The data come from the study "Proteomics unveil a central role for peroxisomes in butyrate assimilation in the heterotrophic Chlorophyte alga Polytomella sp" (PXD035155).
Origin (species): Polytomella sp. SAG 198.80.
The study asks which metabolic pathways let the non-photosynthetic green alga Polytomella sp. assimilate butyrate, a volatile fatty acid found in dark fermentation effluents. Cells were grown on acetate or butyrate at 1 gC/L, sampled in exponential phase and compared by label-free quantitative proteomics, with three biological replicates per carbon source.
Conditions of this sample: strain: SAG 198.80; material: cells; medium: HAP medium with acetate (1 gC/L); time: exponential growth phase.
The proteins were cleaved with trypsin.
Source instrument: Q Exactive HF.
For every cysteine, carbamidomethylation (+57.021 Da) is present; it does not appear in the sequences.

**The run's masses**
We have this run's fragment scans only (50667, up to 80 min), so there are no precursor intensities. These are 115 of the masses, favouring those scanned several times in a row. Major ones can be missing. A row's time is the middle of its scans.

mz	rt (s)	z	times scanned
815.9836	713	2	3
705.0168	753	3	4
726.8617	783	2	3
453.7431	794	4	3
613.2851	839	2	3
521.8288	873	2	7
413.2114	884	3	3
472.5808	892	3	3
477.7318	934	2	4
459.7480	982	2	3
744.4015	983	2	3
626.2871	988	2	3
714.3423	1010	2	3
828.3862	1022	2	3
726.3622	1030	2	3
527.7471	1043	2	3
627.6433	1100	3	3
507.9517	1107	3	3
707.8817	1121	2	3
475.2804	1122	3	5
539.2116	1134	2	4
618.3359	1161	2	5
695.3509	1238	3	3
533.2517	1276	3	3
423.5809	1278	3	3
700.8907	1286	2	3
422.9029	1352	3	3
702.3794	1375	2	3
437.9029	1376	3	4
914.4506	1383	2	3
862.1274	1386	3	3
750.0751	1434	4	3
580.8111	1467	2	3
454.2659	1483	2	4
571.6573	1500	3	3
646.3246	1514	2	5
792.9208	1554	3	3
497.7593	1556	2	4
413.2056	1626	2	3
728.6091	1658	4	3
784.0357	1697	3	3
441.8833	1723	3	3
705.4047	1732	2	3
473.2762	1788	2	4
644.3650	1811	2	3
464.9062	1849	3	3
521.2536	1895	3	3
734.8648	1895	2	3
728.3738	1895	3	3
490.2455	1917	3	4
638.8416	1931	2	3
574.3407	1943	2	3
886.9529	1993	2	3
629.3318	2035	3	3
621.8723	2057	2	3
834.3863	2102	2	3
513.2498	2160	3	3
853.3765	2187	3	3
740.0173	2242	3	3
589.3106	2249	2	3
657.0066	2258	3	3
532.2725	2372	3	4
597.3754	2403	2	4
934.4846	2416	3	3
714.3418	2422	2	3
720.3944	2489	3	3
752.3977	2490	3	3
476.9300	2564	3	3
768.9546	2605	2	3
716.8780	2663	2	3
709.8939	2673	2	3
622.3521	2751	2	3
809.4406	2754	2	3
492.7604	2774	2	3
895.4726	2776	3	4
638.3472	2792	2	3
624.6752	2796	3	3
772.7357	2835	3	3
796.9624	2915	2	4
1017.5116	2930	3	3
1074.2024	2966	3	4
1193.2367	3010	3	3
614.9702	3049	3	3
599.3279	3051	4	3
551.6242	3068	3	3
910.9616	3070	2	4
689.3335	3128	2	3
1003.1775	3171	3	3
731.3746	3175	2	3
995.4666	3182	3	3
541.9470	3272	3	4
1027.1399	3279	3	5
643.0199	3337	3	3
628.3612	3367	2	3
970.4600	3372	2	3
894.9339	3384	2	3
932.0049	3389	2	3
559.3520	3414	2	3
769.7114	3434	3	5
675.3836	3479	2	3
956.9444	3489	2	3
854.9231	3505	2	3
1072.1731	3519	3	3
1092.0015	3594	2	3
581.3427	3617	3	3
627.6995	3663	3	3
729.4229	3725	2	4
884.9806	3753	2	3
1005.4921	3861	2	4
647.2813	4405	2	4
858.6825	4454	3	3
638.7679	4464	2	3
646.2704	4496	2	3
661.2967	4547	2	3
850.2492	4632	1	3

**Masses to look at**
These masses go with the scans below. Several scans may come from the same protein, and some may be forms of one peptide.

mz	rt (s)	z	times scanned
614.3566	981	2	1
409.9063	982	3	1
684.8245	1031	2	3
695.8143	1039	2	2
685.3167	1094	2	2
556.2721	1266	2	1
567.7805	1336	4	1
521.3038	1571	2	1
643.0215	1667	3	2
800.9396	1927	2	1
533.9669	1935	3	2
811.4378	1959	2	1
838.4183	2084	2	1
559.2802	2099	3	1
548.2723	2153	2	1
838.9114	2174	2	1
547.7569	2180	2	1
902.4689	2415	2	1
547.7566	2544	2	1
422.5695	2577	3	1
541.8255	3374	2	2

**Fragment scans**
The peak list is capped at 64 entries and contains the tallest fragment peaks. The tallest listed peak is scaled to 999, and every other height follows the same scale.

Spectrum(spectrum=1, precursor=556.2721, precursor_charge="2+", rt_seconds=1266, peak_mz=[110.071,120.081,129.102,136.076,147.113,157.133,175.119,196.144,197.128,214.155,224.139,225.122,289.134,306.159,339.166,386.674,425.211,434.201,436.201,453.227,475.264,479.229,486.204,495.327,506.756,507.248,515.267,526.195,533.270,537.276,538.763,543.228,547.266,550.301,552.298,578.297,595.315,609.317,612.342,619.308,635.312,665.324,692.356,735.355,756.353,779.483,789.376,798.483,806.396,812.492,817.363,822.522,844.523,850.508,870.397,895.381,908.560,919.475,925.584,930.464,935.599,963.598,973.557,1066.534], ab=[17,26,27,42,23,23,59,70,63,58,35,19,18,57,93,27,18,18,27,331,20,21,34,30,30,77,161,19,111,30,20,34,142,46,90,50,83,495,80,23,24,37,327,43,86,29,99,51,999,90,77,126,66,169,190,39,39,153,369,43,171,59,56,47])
What each peak is: 175.119 y1 +R; 306.159 y2 +M; 453.227 y3 +F; 552.298 y4 +V; 609.317 y5 +G; 756.353 y6 +M[Oxidation]; 870.397 y7 +N; 806.396 b7; 289.134 y2-NH3; 436.201 y3-NH3; 692.356 y6-CH4SO; 919.475 y8-CH4SO; 224.139 b2-H2O; 225.122 b2-NH3; 339.166 b3-NH3; 486.204 b4-NH3; 543.228 b5-NH3; 214.155 a2; 547.266 parent-H2O^2+; 120.081 immonium F
Possible identities:
#1 QLNM[Oxidation]GVFMR, probability 0.99
From: 60S ribosomal protein L7 (PPAR00522_LOCUS6996, A0A7S0YHE6, Polytomella parva)

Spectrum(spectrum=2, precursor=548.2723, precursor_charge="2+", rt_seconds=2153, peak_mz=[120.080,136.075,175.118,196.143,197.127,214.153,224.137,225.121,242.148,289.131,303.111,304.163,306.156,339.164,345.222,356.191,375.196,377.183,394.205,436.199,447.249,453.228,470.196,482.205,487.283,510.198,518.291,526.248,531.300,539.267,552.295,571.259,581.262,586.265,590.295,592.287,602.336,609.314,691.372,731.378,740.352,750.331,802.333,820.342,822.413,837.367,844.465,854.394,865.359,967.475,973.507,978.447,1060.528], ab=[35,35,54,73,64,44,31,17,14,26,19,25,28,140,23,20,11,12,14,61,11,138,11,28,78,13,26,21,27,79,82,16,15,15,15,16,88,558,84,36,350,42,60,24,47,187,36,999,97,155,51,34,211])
Relative to scan 1, the neutral mass is about 16.00 Da lighter. Shared peaks include that scan's y1, y2, y3, y4 and y5. Moved by the same mass: that scan's y6 to 740.352, y7 to 854.394.
What each peak is: 175.118 y1 +R; 306.156 y2 +M; 453.228 y3 +F; 552.295 y4 +V; 609.314 y5 +G; 740.352 y6 +M; 854.394 y7 +N; 967.475 y8 +L; 242.148 b2 +QL; 356.191 b3 +N; 289.131 y2-NH3; 436.199 y3-NH3; 592.287 y5-NH3; 837.367 y7-NH3; 224.137 b2-H2O; 225.121 b2-NH3; 339.164 b3-NH3; 214.153 a2; 539.267 parent-H2O^2+; 303.111 NMG internal; 304.163 GVF internal; 120.080 immonium F
Possible identities:
#1 QLNMGVFMR, probability 0.99
From: 60S ribosomal protein L7 (PPAR00522_LOCUS6996, A0A7S0YHE6, Polytomella parva)
Apparently also in the isolation window: YDLGHSEIEAWVAR [z=3] - 345.222 y3; 531.300 y4; 602.336 y5; 731.378 y6; 802.333 b7; 844.465 y7; 973.507 y8; 1060.528 y9

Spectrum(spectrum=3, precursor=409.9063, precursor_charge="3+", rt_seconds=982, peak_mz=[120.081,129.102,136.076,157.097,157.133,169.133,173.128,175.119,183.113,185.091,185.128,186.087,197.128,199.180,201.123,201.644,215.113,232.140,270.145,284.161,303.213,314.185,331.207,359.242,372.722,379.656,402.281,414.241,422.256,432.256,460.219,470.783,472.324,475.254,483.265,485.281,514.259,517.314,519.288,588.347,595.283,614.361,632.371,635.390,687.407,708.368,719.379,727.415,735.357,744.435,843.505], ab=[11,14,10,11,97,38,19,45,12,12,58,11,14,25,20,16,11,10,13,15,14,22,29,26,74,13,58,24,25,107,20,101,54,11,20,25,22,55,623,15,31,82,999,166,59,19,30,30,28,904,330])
What each peak is: 175.119 y1 +R; 303.213 y2 +K; 402.281 y3 +V; 201.644 y3^2+; 517.314 y4 +D; 744.435 y7 +GGL; 372.722 y7^2+; 843.505 y8 +V; 422.256 y8^2+; 470.783 y9^2+ +P; 201.123 b2 +LS; 727.415 y7-NH3; 183.113 b2-H2O; 270.145 b3-H2O; 173.128 a2; 284.161 SPV internal
Possible identities:
#1 LSSPVGGLDVKR, probability 0.99
From: 60S ribosomal protein L7 (PPAR00522_LOCUS6996, A0A7S0YHE6, Polytomella parva)

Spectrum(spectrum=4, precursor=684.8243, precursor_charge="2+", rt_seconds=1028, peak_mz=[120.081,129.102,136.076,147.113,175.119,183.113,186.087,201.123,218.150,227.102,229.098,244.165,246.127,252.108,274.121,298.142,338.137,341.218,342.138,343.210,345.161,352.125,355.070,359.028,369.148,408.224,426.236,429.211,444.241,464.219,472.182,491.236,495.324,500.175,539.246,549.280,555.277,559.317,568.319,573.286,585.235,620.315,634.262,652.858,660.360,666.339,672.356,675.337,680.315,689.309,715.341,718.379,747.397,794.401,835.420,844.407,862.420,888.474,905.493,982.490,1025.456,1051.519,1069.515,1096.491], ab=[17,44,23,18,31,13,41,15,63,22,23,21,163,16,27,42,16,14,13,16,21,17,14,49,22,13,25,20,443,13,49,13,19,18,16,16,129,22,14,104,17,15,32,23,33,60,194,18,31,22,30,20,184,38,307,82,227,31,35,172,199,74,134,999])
What each peak is: 147.113 y1 +K; 218.150 y2 +A; 444.241 y4 +PE; 573.286 y5 +E; 672.356 y6 +V; 835.420 y7 +Y; 982.490 y8 +F; 1069.515 y9 +S; 186.087 b2 +AN; 129.102 y1-H2O; 201.123 y2-NH3; 426.236 y4-H2O; 555.277 y5-H2O; 1051.519 y9-H2O; 369.148 b4-H2O; 298.142 PEA internal; 539.246 FYVE internal; 120.081 immonium F; 136.076 immonium Y
Possible identities:
#1 ANNSFYVEPEAK, probability 0.99
From: 60S ribosomal protein L7 (PPAR00522_LOCUS6996, A0A7S0YHE6, Polytomella parva)

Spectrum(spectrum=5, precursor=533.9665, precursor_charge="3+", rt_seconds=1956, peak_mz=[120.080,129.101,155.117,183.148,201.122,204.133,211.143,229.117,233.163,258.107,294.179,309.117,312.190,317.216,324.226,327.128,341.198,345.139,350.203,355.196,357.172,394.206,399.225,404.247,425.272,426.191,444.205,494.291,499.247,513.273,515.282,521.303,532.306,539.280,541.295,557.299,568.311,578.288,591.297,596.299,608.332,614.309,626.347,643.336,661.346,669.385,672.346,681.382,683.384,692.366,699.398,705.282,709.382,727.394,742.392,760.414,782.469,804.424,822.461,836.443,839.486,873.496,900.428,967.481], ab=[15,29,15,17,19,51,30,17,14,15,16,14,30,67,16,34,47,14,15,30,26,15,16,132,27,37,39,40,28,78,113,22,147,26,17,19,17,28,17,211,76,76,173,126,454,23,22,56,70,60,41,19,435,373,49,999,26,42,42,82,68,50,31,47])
What each peak is: 204.133 y2 +GK; 317.216 y3 +L; 404.247 y4 +S; 532.306 y5 +Q; 661.346 y6 +E; 760.414 y7 +V; 873.496 y8 +I; 211.143 b2 +IP; 324.226 b3 +L; 425.272 b4 +T; 626.347 b6 +SN; 727.394 b7 +T; 129.101 y1-H2O; 515.282 y5-NH3; 643.336 y6-H2O; 494.291 b5-H2O; 608.332 b6-H2O; 709.382 b7-H2O; 822.461 b8-H2O; 183.148 a2; 699.398 a7; 201.122 SL internal; 229.117 VE internal; 258.107 EQ internal; 294.179 PLT-H2O internal; 312.190 PLT internal; 327.128 EQS-H2O internal; 345.139 EQS internal; 357.172 VEQ internal; 444.205 VEQS internal; 614.309 PLTSNT internal
Possible identities:
#1 IPLTSNTIVEQSLGK, probability 0.99
From: 60S ribosomal protein L7 (PPAR00522_LOCUS6996, A0A7S0YHE6, Polytomella parva)

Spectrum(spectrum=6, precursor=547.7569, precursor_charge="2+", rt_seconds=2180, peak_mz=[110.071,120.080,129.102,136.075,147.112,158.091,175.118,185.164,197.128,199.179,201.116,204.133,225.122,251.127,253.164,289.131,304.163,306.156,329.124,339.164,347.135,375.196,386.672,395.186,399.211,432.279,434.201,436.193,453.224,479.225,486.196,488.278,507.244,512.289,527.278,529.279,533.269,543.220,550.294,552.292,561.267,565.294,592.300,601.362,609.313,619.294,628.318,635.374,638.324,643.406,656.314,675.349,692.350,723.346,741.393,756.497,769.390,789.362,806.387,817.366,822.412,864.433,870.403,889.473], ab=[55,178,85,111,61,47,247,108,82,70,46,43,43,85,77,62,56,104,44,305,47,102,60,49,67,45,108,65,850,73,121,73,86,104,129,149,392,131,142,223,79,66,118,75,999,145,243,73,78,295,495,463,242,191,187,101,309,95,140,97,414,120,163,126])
Against scan 1, the neutral mass is about 17.03 Da lighter. Recurring here: scan 1's y1, y2, y3, y4 and y5. Shifted by that mass: scan 1's b7 to 789.362.
What each peak is: 175.118 y1 +R; 306.156 y2 +M; 453.224 y3 +F; 552.292 y4 +V; 609.313 y5 +G; 225.122 b2 +[Gln->pyro-Glu]-QL; 339.164 b3 +N; 486.196 b4 +M[Oxidation]; 543.220 b5 +G; 789.362 b7 +VF; 158.091 y1-NH3; 289.131 y2-NH3; 692.350 y6-CH4SO; 806.387 y7-CH4SO; 479.225 b5-CH4SO; 197.128 a2; 304.163 GVF internal; 120.080 immonium F
Possible identities:
#1 [Gln->pyro-Glu]-QLNM[Oxidation]GVFMR, probability 0.99
From: 60S ribosomal protein L7 (PPAR00522_LOCUS6996, A0A7S0YHE6, Polytomella parva)

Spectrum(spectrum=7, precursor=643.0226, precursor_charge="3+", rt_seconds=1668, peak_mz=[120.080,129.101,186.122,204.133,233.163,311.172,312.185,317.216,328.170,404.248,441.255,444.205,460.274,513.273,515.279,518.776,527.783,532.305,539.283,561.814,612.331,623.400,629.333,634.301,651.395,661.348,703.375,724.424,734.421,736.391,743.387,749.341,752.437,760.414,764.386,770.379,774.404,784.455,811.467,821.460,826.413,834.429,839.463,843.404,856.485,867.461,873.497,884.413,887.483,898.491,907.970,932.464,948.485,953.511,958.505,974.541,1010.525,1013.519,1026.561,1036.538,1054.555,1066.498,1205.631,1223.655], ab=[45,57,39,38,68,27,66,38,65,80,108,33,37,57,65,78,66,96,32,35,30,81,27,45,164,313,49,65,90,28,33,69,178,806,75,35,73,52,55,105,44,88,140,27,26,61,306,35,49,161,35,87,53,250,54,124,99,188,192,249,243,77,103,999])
Compared with scan 5, the neutral mass is about 327.17 Da heavier. Shared peaks include scan 5's y2, y3, y4, y5, y6, y7 and y8. Moved by the same mass: scan 5's b3 to 651.395 (b6 here), b4 to 752.437 (b7 here), b6 to 953.511 (b9 here), b7 to 1054.555 (b10 here).
What each peak is: 204.133 y2 +GK; 317.216 y3 +L; 404.248 y4 +S; 532.305 y5 +Q; 661.348 y6 +E; 760.414 y7 +V; 873.497 y8 +I; 974.541 y9 +T; 328.170 b3 +GNR; 441.255 b4 +I; 651.395 b6 +PL; 752.437 b7 +T; 839.463 b8 +S; 953.511 b9 +N; 1054.555 b10 +T; 527.783 b10^2+; 129.101 y1-H2O; 186.122 y2-H2O; 515.279 y5-NH3; 743.387 y7-NH3; 734.421 b7-H2O; 821.460 b8-H2O; 1036.538 b10-H2O; 518.776 b10-H2O^2+; 1026.561 a10; 444.205 VEQS internal
Possible identities:
#1 GNRIPLTSNTIVEQSLGK, probability 0.99
From: 60S ribosomal protein L7 (PPAR00522_LOCUS6996, A0A7S0YHE6, Polytomella parva)

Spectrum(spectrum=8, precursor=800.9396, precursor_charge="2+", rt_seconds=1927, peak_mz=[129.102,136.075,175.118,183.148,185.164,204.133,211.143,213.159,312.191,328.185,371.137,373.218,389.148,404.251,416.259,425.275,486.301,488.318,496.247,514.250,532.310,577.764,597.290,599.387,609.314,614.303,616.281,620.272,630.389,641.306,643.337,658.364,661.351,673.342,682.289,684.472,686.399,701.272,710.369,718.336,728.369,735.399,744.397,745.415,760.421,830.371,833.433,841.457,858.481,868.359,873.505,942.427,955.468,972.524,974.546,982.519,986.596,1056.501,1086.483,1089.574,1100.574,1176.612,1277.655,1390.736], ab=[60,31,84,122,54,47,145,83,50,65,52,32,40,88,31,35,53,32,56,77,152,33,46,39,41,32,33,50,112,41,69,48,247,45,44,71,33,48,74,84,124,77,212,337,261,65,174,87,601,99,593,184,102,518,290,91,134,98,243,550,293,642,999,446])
Relative to scan 5, this peptide measures about 0.99 Da heavier. The peaks in common include scan 5's b2, b4, y2, y4, y5, y6, y7 and y8. Moved by the same mass: that scan's b7 to 728.369.
What each peak is: 204.133 y2 +GK; 404.251 y4 +SL; 532.310 y5 +Q; 661.351 y6 +E; 760.421 y7 +V; 873.505 y8 +I; 974.546 y9 +T; 1089.574 y10 +N[Deamidated]; 1176.612 y11 +S; 1277.655 y12 +T; 1390.736 y13 +L; 744.397 y14^2+ +P; 211.143 b2 +IP; 425.275 b4 +LT; 728.369 b7 +SN[Deamidated]T; 841.457 b8 +I; 129.102 y1-H2O; 643.337 y6-H2O; 735.399 y14-H2O^2+; 609.314 b6-H2O; 710.369 b7-H2O; 183.148 a2; 185.164 IV-CO internal; 213.159 IV internal; 312.191 PLT internal; 514.250 PLTSN[Deamidated] internal
Possible identities:
#1 IPLTSN[Deamidated]TIVEQSLGK, probability 0.99
From: 60S ribosomal protein L7 (PPAR00522_LOCUS6996, A0A7S0YHE6, Polytomella parva)

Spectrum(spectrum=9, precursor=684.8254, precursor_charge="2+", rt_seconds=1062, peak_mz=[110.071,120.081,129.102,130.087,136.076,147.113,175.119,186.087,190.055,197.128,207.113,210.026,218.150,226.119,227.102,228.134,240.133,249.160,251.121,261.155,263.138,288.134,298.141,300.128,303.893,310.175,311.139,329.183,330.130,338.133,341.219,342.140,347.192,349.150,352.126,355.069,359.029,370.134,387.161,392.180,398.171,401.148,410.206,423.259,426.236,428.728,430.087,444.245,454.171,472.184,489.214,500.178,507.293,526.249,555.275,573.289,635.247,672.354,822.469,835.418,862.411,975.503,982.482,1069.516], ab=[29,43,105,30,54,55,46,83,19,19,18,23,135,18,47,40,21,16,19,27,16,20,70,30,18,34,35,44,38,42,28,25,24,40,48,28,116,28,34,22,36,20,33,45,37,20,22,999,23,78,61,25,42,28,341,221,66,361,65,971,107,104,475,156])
The same precursor as scan 4. Shared peaks include scan 4's y1, y2, y4, y5, y6, y7, y8 and y9.
What each peak is: 147.113 y1 +K; 218.150 y2 +A; 347.192 y3 +E; 444.245 y4 +P; 573.289 y5 +E; 672.354 y6 +V; 835.418 y7 +Y; 982.482 y8 +F; 1069.516 y9 +S; 186.087 b2 +AN; 300.128 b3 +N; 387.161 b4 +S; 129.102 y1-H2O; 130.087 y1-NH3; 329.183 y3-H2O; 426.236 y4-H2O; 555.275 y5-H2O; 370.134 b4-NH3; 227.102 EP internal; 263.138 YV internal; 298.141 PEA internal; 311.139 FY internal; 349.150 NSF internal; 392.180 YVE internal; 398.171 SFY internal; 410.206 FYV internal; 120.081 immonium F; 136.076 immonium Y
Possible identities:
#1 ANNSFYVEPEAK, probability 0.99
From: 60S ribosomal protein L7 (PPAR00522_LOCUS6996, A0A7S0YHE6, Polytomella parva)

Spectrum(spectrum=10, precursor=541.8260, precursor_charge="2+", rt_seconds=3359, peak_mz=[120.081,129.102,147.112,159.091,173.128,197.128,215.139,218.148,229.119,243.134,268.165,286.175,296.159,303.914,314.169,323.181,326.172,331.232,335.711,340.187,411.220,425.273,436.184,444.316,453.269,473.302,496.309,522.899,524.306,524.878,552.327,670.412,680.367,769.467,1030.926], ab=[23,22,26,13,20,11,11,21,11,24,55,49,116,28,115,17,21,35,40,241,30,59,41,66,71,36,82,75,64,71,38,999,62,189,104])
What each peak is: 147.112 y1 +K; 218.148 y2 +A; 331.232 y3 +L; 444.316 y4 +L; 670.412 y6 +PE; 335.711 y6^2+; 314.169 b3 +[Acetyl]-ASL; 129.102 y1-H2O; 296.159 b3-H2O; 286.175 a3; 197.128 VP internal; 215.139 EL-CO internal; 243.134 EL internal; 340.187 PEL internal; 453.269 PELL internal; 524.306 PELLA internal
Possible identities:
#1 [Acetyl]-ASLVPELLAK, probability 0.99
From: 60S ribosomal protein L7 (PPAR00522_LOCUS6996, A0A7S0YHE6, Polytomella parva)

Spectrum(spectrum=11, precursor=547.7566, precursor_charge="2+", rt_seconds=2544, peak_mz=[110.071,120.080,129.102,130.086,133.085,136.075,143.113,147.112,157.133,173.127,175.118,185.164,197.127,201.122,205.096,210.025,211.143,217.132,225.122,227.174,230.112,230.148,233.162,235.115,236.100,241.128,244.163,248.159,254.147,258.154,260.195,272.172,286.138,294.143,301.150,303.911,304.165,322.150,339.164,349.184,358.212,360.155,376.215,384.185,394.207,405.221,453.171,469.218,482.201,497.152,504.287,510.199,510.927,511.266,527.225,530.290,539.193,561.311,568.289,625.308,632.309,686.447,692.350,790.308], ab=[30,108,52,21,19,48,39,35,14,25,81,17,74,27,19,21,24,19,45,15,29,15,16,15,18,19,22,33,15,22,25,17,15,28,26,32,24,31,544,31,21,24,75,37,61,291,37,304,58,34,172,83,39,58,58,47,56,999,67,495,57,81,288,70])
Same precursor as scan 6, but 6 min later. A modification may sit on another residue here, which would move the fragments between the two sites. Shared peaks include scan 6's b2, b3 and y1.
What each peak is: 175.118 y1 +R; 322.150 y2 +M[Oxidation]; 469.218 y3 +F; 568.289 y4 +V; 625.308 y5 +G; 225.122 b2 +[Gln->pyro-Glu]-QL; 339.164 b3 +N; 527.225 b5 +MG; 258.154 y2-CH4SO; 405.221 y3-CH4SO; 504.287 y4-CH4SO; 561.311 y5-CH4SO; 692.350 y6-CH4SO; 510.199 b5-NH3; 197.127 a2; 304.165 GVF internal; 120.080 immonium F
Possible identities:
#1 [Gln->pyro-Glu]-QLNMGVFM[Oxidation]R, probability 0.99
From: 60S ribosomal protein L7 (PPAR00522_LOCUS6996, A0A7S0YHE6, Polytomella parva)

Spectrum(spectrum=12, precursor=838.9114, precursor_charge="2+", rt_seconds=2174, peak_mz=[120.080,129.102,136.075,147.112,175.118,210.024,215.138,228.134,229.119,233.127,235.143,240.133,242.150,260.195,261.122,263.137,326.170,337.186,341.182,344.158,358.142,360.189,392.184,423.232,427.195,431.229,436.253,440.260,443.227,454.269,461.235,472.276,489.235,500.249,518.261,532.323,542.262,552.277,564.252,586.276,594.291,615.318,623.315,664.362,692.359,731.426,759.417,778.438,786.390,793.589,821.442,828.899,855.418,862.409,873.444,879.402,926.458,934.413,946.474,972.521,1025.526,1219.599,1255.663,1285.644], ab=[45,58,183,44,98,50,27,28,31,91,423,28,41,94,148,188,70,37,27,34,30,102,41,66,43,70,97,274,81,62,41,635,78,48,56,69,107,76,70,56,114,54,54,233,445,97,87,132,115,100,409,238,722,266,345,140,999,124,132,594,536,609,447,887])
What each peak is: 147.112 y1 +K; 260.195 y2 +L; 472.276 y4 +PN[Deamidated]; 692.359 y6 +GY; 855.418 y7 +Y; 926.458 y8 +A; 1025.526 y9 +V; 1285.644 y11 +PY; 263.137 b2 +YV; 392.184 b3 +E; 489.235 b4 +P; 129.102 y1-H2O; 235.143 a2; 461.235 a4; 229.119 VE internal; 233.127 PY-CO internal; 261.122 PY internal; 326.170 VEP internal; 360.189 PYV internal; 431.229 PYVA internal; 594.291 PYVAY internal; 136.075 immonium Y
Possible identities:
#1 YVEPYVAYGYPN[Deamidated]LK, probability 0.95
From: 60S ribosomal protein L7 (PPAR00522_LOCUS6996, A0A7S0YHE6, Polytomella parva)

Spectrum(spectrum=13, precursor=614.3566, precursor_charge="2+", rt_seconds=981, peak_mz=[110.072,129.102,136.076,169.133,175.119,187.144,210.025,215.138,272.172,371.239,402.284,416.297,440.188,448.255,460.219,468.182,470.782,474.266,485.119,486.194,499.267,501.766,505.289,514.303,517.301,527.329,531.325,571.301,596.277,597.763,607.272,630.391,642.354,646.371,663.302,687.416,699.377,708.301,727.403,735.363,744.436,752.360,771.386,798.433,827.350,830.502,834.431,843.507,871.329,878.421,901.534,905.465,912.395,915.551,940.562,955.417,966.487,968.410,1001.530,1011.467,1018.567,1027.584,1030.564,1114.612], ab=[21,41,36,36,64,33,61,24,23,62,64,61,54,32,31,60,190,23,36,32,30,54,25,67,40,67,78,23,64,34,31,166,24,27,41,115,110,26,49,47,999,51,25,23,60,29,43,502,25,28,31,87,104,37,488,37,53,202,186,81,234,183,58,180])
The same neutral mass as scan 3, at another charge and at about the same time. The peaks in common include that scan's y1, y3, y4, y7, y8 and y9^2+.
What each peak is: 175.119 y1 +R; 402.284 y3 +VK; 517.301 y4 +D; 630.391 y5 +L; 687.416 y6 +G; 744.436 y7 +G; 843.507 y8 +V; 940.562 y9 +P; 470.782 y9^2+; 1027.584 y10 +S; 514.303 y10^2+; 1114.612 y11 +S; 727.403 y7-NH3; 505.289 y10-H2O^2+
Possible identities:
#1 LSSPVGGLDVKR, probability 0.99
From: 60S ribosomal protein L7 (PPAR00522_LOCUS6996, A0A7S0YHE6, Polytomella parva)

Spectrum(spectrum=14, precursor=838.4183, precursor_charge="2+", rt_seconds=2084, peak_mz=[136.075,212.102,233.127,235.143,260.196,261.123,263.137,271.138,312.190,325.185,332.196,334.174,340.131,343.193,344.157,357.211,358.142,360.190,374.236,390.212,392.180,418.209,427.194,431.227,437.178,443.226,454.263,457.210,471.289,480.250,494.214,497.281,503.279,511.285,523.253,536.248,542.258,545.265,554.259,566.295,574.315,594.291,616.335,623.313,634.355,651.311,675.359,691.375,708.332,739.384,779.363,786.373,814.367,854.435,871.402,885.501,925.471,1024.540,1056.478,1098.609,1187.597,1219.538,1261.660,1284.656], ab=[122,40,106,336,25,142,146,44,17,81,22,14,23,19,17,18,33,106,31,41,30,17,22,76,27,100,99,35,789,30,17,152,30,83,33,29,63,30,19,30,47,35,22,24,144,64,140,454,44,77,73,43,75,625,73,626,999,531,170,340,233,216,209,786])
Compared with scan 12, this peptide measures about 0.99 Da lighter. Shared peaks include that scan's b2, b3 and y2. Shifted by that mass: that scan's y4 to 471.289, y6 to 691.375, y7 to 854.435, y8 to 925.471, y9 to 1024.540.
What each peak is: 260.196 y2 +LK; 374.236 y3 +N; 471.289 y4 +P; 634.355 y5 +Y; 691.375 y6 +G; 854.435 y7 +Y; 925.471 y8 +A; 1024.540 y9 +V; 1187.597 y10 +Y; 1284.656 y11 +P; 263.137 b2 +YV; 392.180 b3 +E; 357.211 y3-NH3; 454.263 y4-NH3; 235.143 a2; 212.102 PN internal; 233.127 PY-CO internal; 261.123 PY internal; 325.185 PNL internal; 334.174 YVA internal; 360.190 PYV internal; 431.227 PYVA internal; 594.291 PYVAY internal; 651.311 PYVAYG internal; 136.075 immonium Y
Possible identities:
#1 YVEPYVAYGYPNLK, probability 0.99
From: 60S ribosomal protein L7 (PPAR00522_LOCUS6996, A0A7S0YHE6, Polytomella parva)

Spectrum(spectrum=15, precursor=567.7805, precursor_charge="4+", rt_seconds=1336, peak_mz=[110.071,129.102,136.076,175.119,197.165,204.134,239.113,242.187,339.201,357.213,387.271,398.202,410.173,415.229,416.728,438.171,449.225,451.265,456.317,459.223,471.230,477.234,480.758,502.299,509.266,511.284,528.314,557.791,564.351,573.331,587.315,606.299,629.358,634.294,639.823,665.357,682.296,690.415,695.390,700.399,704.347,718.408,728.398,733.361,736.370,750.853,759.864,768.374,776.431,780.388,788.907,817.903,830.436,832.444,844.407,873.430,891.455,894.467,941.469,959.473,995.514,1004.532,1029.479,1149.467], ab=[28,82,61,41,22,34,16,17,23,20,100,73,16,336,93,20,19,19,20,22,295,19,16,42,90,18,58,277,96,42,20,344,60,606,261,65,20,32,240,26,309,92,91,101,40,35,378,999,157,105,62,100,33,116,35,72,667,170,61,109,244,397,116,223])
What each peak is: 175.119 y1 +R; 387.271 y3 +LV; 502.299 y4 +D; 573.331 y5 +A; 830.436 y7 +QE; 959.473 y8 +E; 639.823 y10^2+ +YR; 704.347 y11^2+ +E; 768.374 y12^2+ +Q; 817.903 y13^2+ +V; 471.230 b4; 634.294 b5 +Y; 733.361 b6 +V; 941.469 y8-H2O; 759.864 y12-NH3^2+; 606.299 a5; 136.076 immonium Y
Possible identities:
#1 RAENYVQEYREQEADLVR, probability 0.99
From: 60S ribosomal protein L7 (PPAR00522_LOCUS6996, A0A7S0YHE6, Polytomella parva)

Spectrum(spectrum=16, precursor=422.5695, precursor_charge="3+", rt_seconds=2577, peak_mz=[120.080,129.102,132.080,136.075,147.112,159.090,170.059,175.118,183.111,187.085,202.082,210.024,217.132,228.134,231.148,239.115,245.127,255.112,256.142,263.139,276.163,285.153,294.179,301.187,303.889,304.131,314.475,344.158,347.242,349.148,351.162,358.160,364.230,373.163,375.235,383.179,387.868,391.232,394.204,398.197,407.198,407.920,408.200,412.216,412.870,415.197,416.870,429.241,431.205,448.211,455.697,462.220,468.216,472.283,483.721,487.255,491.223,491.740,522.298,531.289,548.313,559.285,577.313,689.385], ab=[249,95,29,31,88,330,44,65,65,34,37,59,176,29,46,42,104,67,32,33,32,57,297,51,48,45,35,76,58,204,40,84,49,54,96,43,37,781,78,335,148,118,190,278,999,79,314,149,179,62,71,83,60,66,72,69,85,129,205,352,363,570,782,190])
What each peak is: 147.112 y1 +K; 294.179 y2 +F; 391.232 y3 +P; 577.313 y4 +W; 429.241 b4; 689.385 b6 +FL; 129.102 y1-H2O; 412.216 b4-NH3; 559.285 b5-NH3; 349.148 SNF internal; 431.205 WPF internal; 120.080 immonium F; 159.090 immonium W
Possible identities:
#1 KVSNFLWPFK, probability 0.98
From: 60S ribosomal protein L7 (PPAR00522_LOCUS6996, A0A7S0YHE6, Polytomella parva)

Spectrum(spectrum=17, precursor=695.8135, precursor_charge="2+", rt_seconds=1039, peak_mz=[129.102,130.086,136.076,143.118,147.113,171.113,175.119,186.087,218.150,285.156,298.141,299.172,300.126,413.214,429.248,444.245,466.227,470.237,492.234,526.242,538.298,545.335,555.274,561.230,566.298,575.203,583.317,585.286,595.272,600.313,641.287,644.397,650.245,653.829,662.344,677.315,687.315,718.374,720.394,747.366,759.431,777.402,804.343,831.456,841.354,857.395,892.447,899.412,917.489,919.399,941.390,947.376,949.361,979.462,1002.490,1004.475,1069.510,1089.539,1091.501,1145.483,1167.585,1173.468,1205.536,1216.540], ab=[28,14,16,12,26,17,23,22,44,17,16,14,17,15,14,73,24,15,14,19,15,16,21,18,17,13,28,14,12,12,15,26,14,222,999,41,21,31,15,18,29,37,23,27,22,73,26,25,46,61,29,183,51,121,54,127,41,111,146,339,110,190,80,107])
Against scan 9, the neutral mass is about 21.98 Da heavier. Shared peaks include scan 9's b2, b3, y1, y2 and y4. Moved by the same mass: that scan's y5 to 595.272, y7 to 857.395, y8 to 1004.475, y9 to 1091.501.
What each peak is: 147.113 y1 +K; 218.150 y2 +A; 444.245 y4 +PE; 595.272 y5 +E[Cation:Na]; 857.395 y7 +YV; 1004.475 y8 +F; 1091.501 y9 +S; 1205.536 y10 +N; 186.087 b2 +AN; 300.126 b3 +N; 947.376 b8; 1173.468 b10 +PE; 129.102 y1-H2O; 130.086 y1-NH3; 677.315 y6-NH3; 1145.483 a10; 687.315 parent-NH3^2+; 298.141 PEA internal; 561.230 FYVE[Cation:Na] internal; 136.076 immonium Y
Possible identities:
#1 ANNSFYVEPEAK, carrying a sodium ion in place of a proton (+21.982 Da) at an undetermined site, probability 0.90
From: 60S ribosomal protein L7 (PPAR00522_LOCUS6996, A0A7S0YHE6, Polytomella parva)

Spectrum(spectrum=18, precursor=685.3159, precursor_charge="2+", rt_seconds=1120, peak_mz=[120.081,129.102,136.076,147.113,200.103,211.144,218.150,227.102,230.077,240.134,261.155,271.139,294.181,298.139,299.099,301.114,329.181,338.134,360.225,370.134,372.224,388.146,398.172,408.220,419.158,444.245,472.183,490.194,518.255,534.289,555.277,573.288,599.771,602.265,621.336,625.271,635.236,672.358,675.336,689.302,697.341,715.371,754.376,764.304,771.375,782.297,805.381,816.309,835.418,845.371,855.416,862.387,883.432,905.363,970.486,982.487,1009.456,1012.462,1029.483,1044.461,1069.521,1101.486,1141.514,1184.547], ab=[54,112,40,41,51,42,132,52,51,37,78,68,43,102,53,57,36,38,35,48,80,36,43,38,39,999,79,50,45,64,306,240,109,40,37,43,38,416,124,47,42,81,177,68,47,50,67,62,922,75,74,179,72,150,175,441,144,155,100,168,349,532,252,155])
Compared with scan 9, this peptide measures about 0.98 Da heavier. The peaks in common include scan 9's y1, y2, y4, y5, y6, y7, y8 and y9. Moved by the same mass: scan 9's b3 to 301.114, b4 to 388.146.
What each peak is: 147.113 y1 +K; 218.150 y2 +A; 444.245 y4 +PE; 573.288 y5 +E; 672.358 y6 +V; 835.418 y7 +Y; 982.487 y8 +F; 1069.521 y9 +S; 1184.547 y10 +N[Deamidated]; 301.114 b3 +ANN[Deamidated]; 388.146 b4 +S; 129.102 y1-H2O; 329.181 y3-H2O; 555.277 y5-H2O; 370.134 b4-H2O; 227.102 EP internal; 230.077 NN[Deamidated] internal; 298.139 PEA internal; 398.172 SFY internal; 120.081 immonium F; 136.076 immonium Y
Possible identities:
#1 ANN[Deamidated]SFYVEPEAK, probability 0.85
#2 AN[Deamidated]NSFYVEPEAK, probability 0.15
The peaks do not settle the modification site.
From: 60S ribosomal protein L7 (PPAR00522_LOCUS6996, A0A7S0YHE6, Polytomella parva)

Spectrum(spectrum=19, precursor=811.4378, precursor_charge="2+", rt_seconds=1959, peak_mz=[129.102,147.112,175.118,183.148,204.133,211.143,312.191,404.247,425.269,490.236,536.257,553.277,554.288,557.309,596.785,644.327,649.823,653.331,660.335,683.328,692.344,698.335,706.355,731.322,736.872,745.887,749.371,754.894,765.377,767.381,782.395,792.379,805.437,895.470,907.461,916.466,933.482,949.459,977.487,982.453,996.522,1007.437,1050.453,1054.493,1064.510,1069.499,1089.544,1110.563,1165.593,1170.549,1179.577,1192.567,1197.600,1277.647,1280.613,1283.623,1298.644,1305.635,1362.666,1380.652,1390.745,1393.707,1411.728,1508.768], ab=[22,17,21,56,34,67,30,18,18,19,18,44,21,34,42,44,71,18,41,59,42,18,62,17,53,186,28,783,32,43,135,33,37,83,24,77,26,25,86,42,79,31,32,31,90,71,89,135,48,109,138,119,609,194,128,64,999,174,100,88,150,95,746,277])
Against scan 5, this peptide measures about 21.98 Da heavier. Recurring here: that scan's b2, b4, y2 and y4. Moved by the same mass: that scan's y6 to 683.328, y7 to 782.395, y8 to 895.470.
What each peak is: 147.112 y1 +K; 204.133 y2 +G; 404.247 y4 +SL; 683.328 y6 +E[Cation:Na]Q; 782.395 y7 +V; 895.470 y8 +I; 996.522 y9 +T; 1110.563 y10 +N; 1197.600 y11 +S; 1298.644 y12 +T; 649.823 y12^2+; 1411.728 y13 +L; 1508.768 y14 +P; 754.894 y14^2+; 211.143 b2 +IP; 425.269 b4 +LT; 1305.635 b12; 129.102 y1-H2O; 765.377 y7-NH3; 1179.577 y11-H2O; 1393.707 y13-H2O; 745.887 y14-H2O^2+; 183.148 a2; 312.191 PLT internal
Possible identities:
#1 IPLTSNTIVEQSLGK, carrying a sodium ion in place of a proton (+21.982 Da) at an undetermined site, probability 0.90
From: 60S ribosomal protein L7 (PPAR00522_LOCUS6996, A0A7S0YHE6, Polytomella parva)

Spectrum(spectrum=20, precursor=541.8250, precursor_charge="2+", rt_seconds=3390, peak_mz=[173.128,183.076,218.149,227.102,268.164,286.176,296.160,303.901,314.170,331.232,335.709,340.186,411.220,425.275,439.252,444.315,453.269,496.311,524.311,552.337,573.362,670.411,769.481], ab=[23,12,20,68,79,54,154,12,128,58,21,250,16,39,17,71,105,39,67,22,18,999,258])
Same precursor as scan 10. Recurring here: scan 10's b3, y2, y3, y4, y6 and y6^2+.
What each peak is: 218.149 y2 +AK; 331.232 y3 +L; 444.315 y4 +L; 573.362 y5 +E; 670.411 y6 +P; 335.709 y6^2+; 769.481 y7 +V; 314.170 b3 +[Acetyl]-ASL; 183.076 b2-H2O; 296.160 b3-H2O; 286.176 a3; 227.102 PE internal; 340.186 PEL internal; 439.252 LVPE internal; 453.269 PELL internal
Possible identities:
#1 [Acetyl]-ASLVPELLAK, probability 0.99
From: 60S ribosomal protein L7 (PPAR00522_LOCUS6996, A0A7S0YHE6, Polytomella parva)

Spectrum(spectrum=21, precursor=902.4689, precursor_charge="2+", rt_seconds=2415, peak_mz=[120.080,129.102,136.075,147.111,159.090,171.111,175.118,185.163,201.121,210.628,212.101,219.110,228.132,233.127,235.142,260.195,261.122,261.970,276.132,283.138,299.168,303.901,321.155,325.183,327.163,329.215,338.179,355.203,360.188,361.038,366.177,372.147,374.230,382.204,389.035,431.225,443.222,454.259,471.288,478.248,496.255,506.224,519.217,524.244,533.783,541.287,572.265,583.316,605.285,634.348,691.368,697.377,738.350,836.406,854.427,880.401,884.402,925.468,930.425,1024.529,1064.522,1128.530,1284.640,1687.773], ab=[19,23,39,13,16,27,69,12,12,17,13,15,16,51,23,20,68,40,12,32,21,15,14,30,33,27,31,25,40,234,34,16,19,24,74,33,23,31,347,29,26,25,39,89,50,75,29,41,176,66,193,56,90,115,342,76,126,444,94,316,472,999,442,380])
Relative to scan 14, this peptide measures about 128.10 Da heavier. Shared peaks include scan 14's y3, y4, y5, y6, y7, y8, y9 and y11.
What each peak is: 147.111 y1 +K; 260.195 y2 +L; 374.230 y3 +N; 471.288 y4 +P; 634.348 y5 +Y; 691.368 y6 +G; 854.427 y7 +Y; 925.468 y8 +A; 1024.529 y9 +V; 1284.640 y11 +PY; 129.102 y1-H2O; 454.259 y4-NH3; 431.225 b7-H2O^2+; 325.183 PNL internal; 360.188 PYV internal; 136.075 immonium Y
Possible identities:
#1 KYVEPYVAYGYPNLK, probability 0.99
From: 60S ribosomal protein L7 (PPAR00522_LOCUS6996, A0A7S0YHE6, Polytomella parva)

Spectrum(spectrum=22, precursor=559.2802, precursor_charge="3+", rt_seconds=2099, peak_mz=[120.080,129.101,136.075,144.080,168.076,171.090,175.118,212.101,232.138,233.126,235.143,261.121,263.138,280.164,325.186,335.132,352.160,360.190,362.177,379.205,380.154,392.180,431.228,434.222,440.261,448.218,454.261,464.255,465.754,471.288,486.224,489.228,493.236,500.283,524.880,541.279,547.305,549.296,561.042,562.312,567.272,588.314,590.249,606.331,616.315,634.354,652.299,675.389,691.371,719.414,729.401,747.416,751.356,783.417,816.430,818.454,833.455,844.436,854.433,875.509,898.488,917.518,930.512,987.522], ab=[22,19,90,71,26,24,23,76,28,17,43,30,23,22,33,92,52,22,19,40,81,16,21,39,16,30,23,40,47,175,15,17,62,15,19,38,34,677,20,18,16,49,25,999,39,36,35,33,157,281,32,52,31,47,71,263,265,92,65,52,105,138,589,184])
Same neutral mass as scan 14, at another charge and at about the same time. The peaks in common include that scan's b2, b3, y4, y5, y6 and y7.
What each peak is: 471.288 y4; 634.354 y5 +Y; 691.371 y6 +G; 854.433 y7 +Y; 263.138 b2 +YV; 392.180 b3 +E; 489.228 b4 +P; 652.299 b5 +Y; 751.356 b6 +V; 129.101 y1-H2O; 454.261 y4-NH3; 235.143 a2; 136.075 immonium Y
Possible identities:
#1 YVEPYVAYGYPNLK, probability 0.90
From: 60S ribosomal protein L7 (PPAR00522_LOCUS6996, A0A7S0YHE6, Polytomella parva)
Apparently also in the isolation window: QGPNLGGLFGR [z=2] - 175.118 y1; 232.138 y2; 379.205 y3; 606.331 y6; 719.414 y7; 833.455 y8; 930.512 y9; 987.522 y10

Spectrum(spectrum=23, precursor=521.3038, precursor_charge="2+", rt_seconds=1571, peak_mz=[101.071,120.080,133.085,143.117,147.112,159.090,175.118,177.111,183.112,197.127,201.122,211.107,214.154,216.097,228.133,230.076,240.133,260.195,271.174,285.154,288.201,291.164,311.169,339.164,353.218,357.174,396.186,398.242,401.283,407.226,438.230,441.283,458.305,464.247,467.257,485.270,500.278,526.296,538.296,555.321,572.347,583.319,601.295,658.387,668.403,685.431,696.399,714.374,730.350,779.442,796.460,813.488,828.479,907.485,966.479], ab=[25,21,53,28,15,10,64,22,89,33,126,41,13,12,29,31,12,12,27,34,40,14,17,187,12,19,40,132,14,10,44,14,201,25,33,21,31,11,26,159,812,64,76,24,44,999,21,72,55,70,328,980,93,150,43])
What each peak is: 175.118 y1 +R; 288.201 y2 +I; 401.283 y3 +L; 458.305 y4 +G; 572.347 y5 +N; 685.431 y6 +I; 813.488 y7 +Q; 357.174 b3 +EVQ; 271.174 y2-NH3; 441.283 y4-NH3; 555.321 y5-NH3; 668.403 y6-NH3; 796.460 y7-NH3; 211.107 b2-H2O; 339.164 b3-H2O; 201.122 a2; 228.133 VQ internal; 285.154 ING internal; 101.071 immonium Q
Possible identities:
#1 EVQINGLIR, probability 0.99
From: 60S ribosomal protein L7 (PPAR00522_LOCUS6996, A0A7S0YHE6, Polytomella parva)

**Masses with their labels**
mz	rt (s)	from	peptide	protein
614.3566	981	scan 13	LSSPVGGLDVKR	60S ribosomal protein L7 (A0A7S0YHE6)
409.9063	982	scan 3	LSSPVGGLDVKR	60S ribosomal protein L7 (A0A7S0YHE6)
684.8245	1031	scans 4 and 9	ANNSFYVEPEAK	60S ribosomal protein L7 (A0A7S0YHE6)
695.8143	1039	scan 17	ANNSFYVEPEAK, carrying a sodium ion in place of a proton (+21.982 Da) at an undetermined site	60S ribosomal protein L7 (A0A7S0YHE6)
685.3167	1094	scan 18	ANN[Deamidated]SFYVEPEAK (site uncertain)	60S ribosomal protein L7 (A0A7S0YHE6)
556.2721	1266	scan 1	QLNM[Oxidation]GVFMR	60S ribosomal protein L7 (A0A7S0YHE6)
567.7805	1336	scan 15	RAENYVQEYREQEADLVR	60S ribosomal protein L7 (A0A7S0YHE6)
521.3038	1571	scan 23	EVQINGLIR	60S ribosomal protein L7 (A0A7S0YHE6)
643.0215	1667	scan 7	GNRIPLTSNTIVEQSLGK	60S ribosomal protein L7 (A0A7S0YHE6)
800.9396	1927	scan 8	IPLTSN[Deamidated]TIVEQSLGK	60S ribosomal protein L7 (A0A7S0YHE6)
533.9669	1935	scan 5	IPLTSNTIVEQSLGK	60S ribosomal protein L7 (A0A7S0YHE6)
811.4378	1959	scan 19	IPLTSNTIVEQSLGK + a sodium ion in place of a proton (+21.982 Da) (site open)	60S ribosomal protein L7 (A0A7S0YHE6)
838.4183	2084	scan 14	YVEPYVAYGYPNLK	60S ribosomal protein L7 (A0A7S0YHE6)
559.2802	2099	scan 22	YVEPYVAYGYPNLK	60S ribosomal protein L7 (A0A7S0YHE6)
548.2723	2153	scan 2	QLNMGVFMR	60S ribosomal protein L7 (A0A7S0YHE6)
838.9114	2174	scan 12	YVEPYVAYGYPN[Deamidated]LK	60S ribosomal protein L7 (A0A7S0YHE6)
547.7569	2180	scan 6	[Gln->pyro-Glu]-QLNM[Oxidation]GVFMR	60S ribosomal protein L7 (A0A7S0YHE6)
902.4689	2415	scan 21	KYVEPYVAYGYPNLK	60S ribosomal protein L7 (A0A7S0YHE6)
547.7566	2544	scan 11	[Gln->pyro-Glu]-QLNMGVFM[Oxidation]R	60S ribosomal protein L7 (A0A7S0YHE6)
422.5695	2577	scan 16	KVSNFLWPFK	60S ribosomal protein L7 (A0A7S0YHE6)
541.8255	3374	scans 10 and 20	[Acetyl]-ASLVPELLAK	60S ribosomal protein L7 (A0A7S0YHE6)

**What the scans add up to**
- Scans 1, 2, 3, 4, 5, 6, 7, 8, 9, 10, 11, 12, 13, 14, 15, 16, 17, 18, 19, 20, 21, 22 and 23: 11 peptides of 60S ribosomal protein L7 (PPAR00522_LOCUS6996, A0A7S0YHE6, Polytomella parva). These scans cover residues 2-11, 44-61, 68-79, 107-115, 125-139, 155-172, 194-215 and 228-236 of its 239 residues.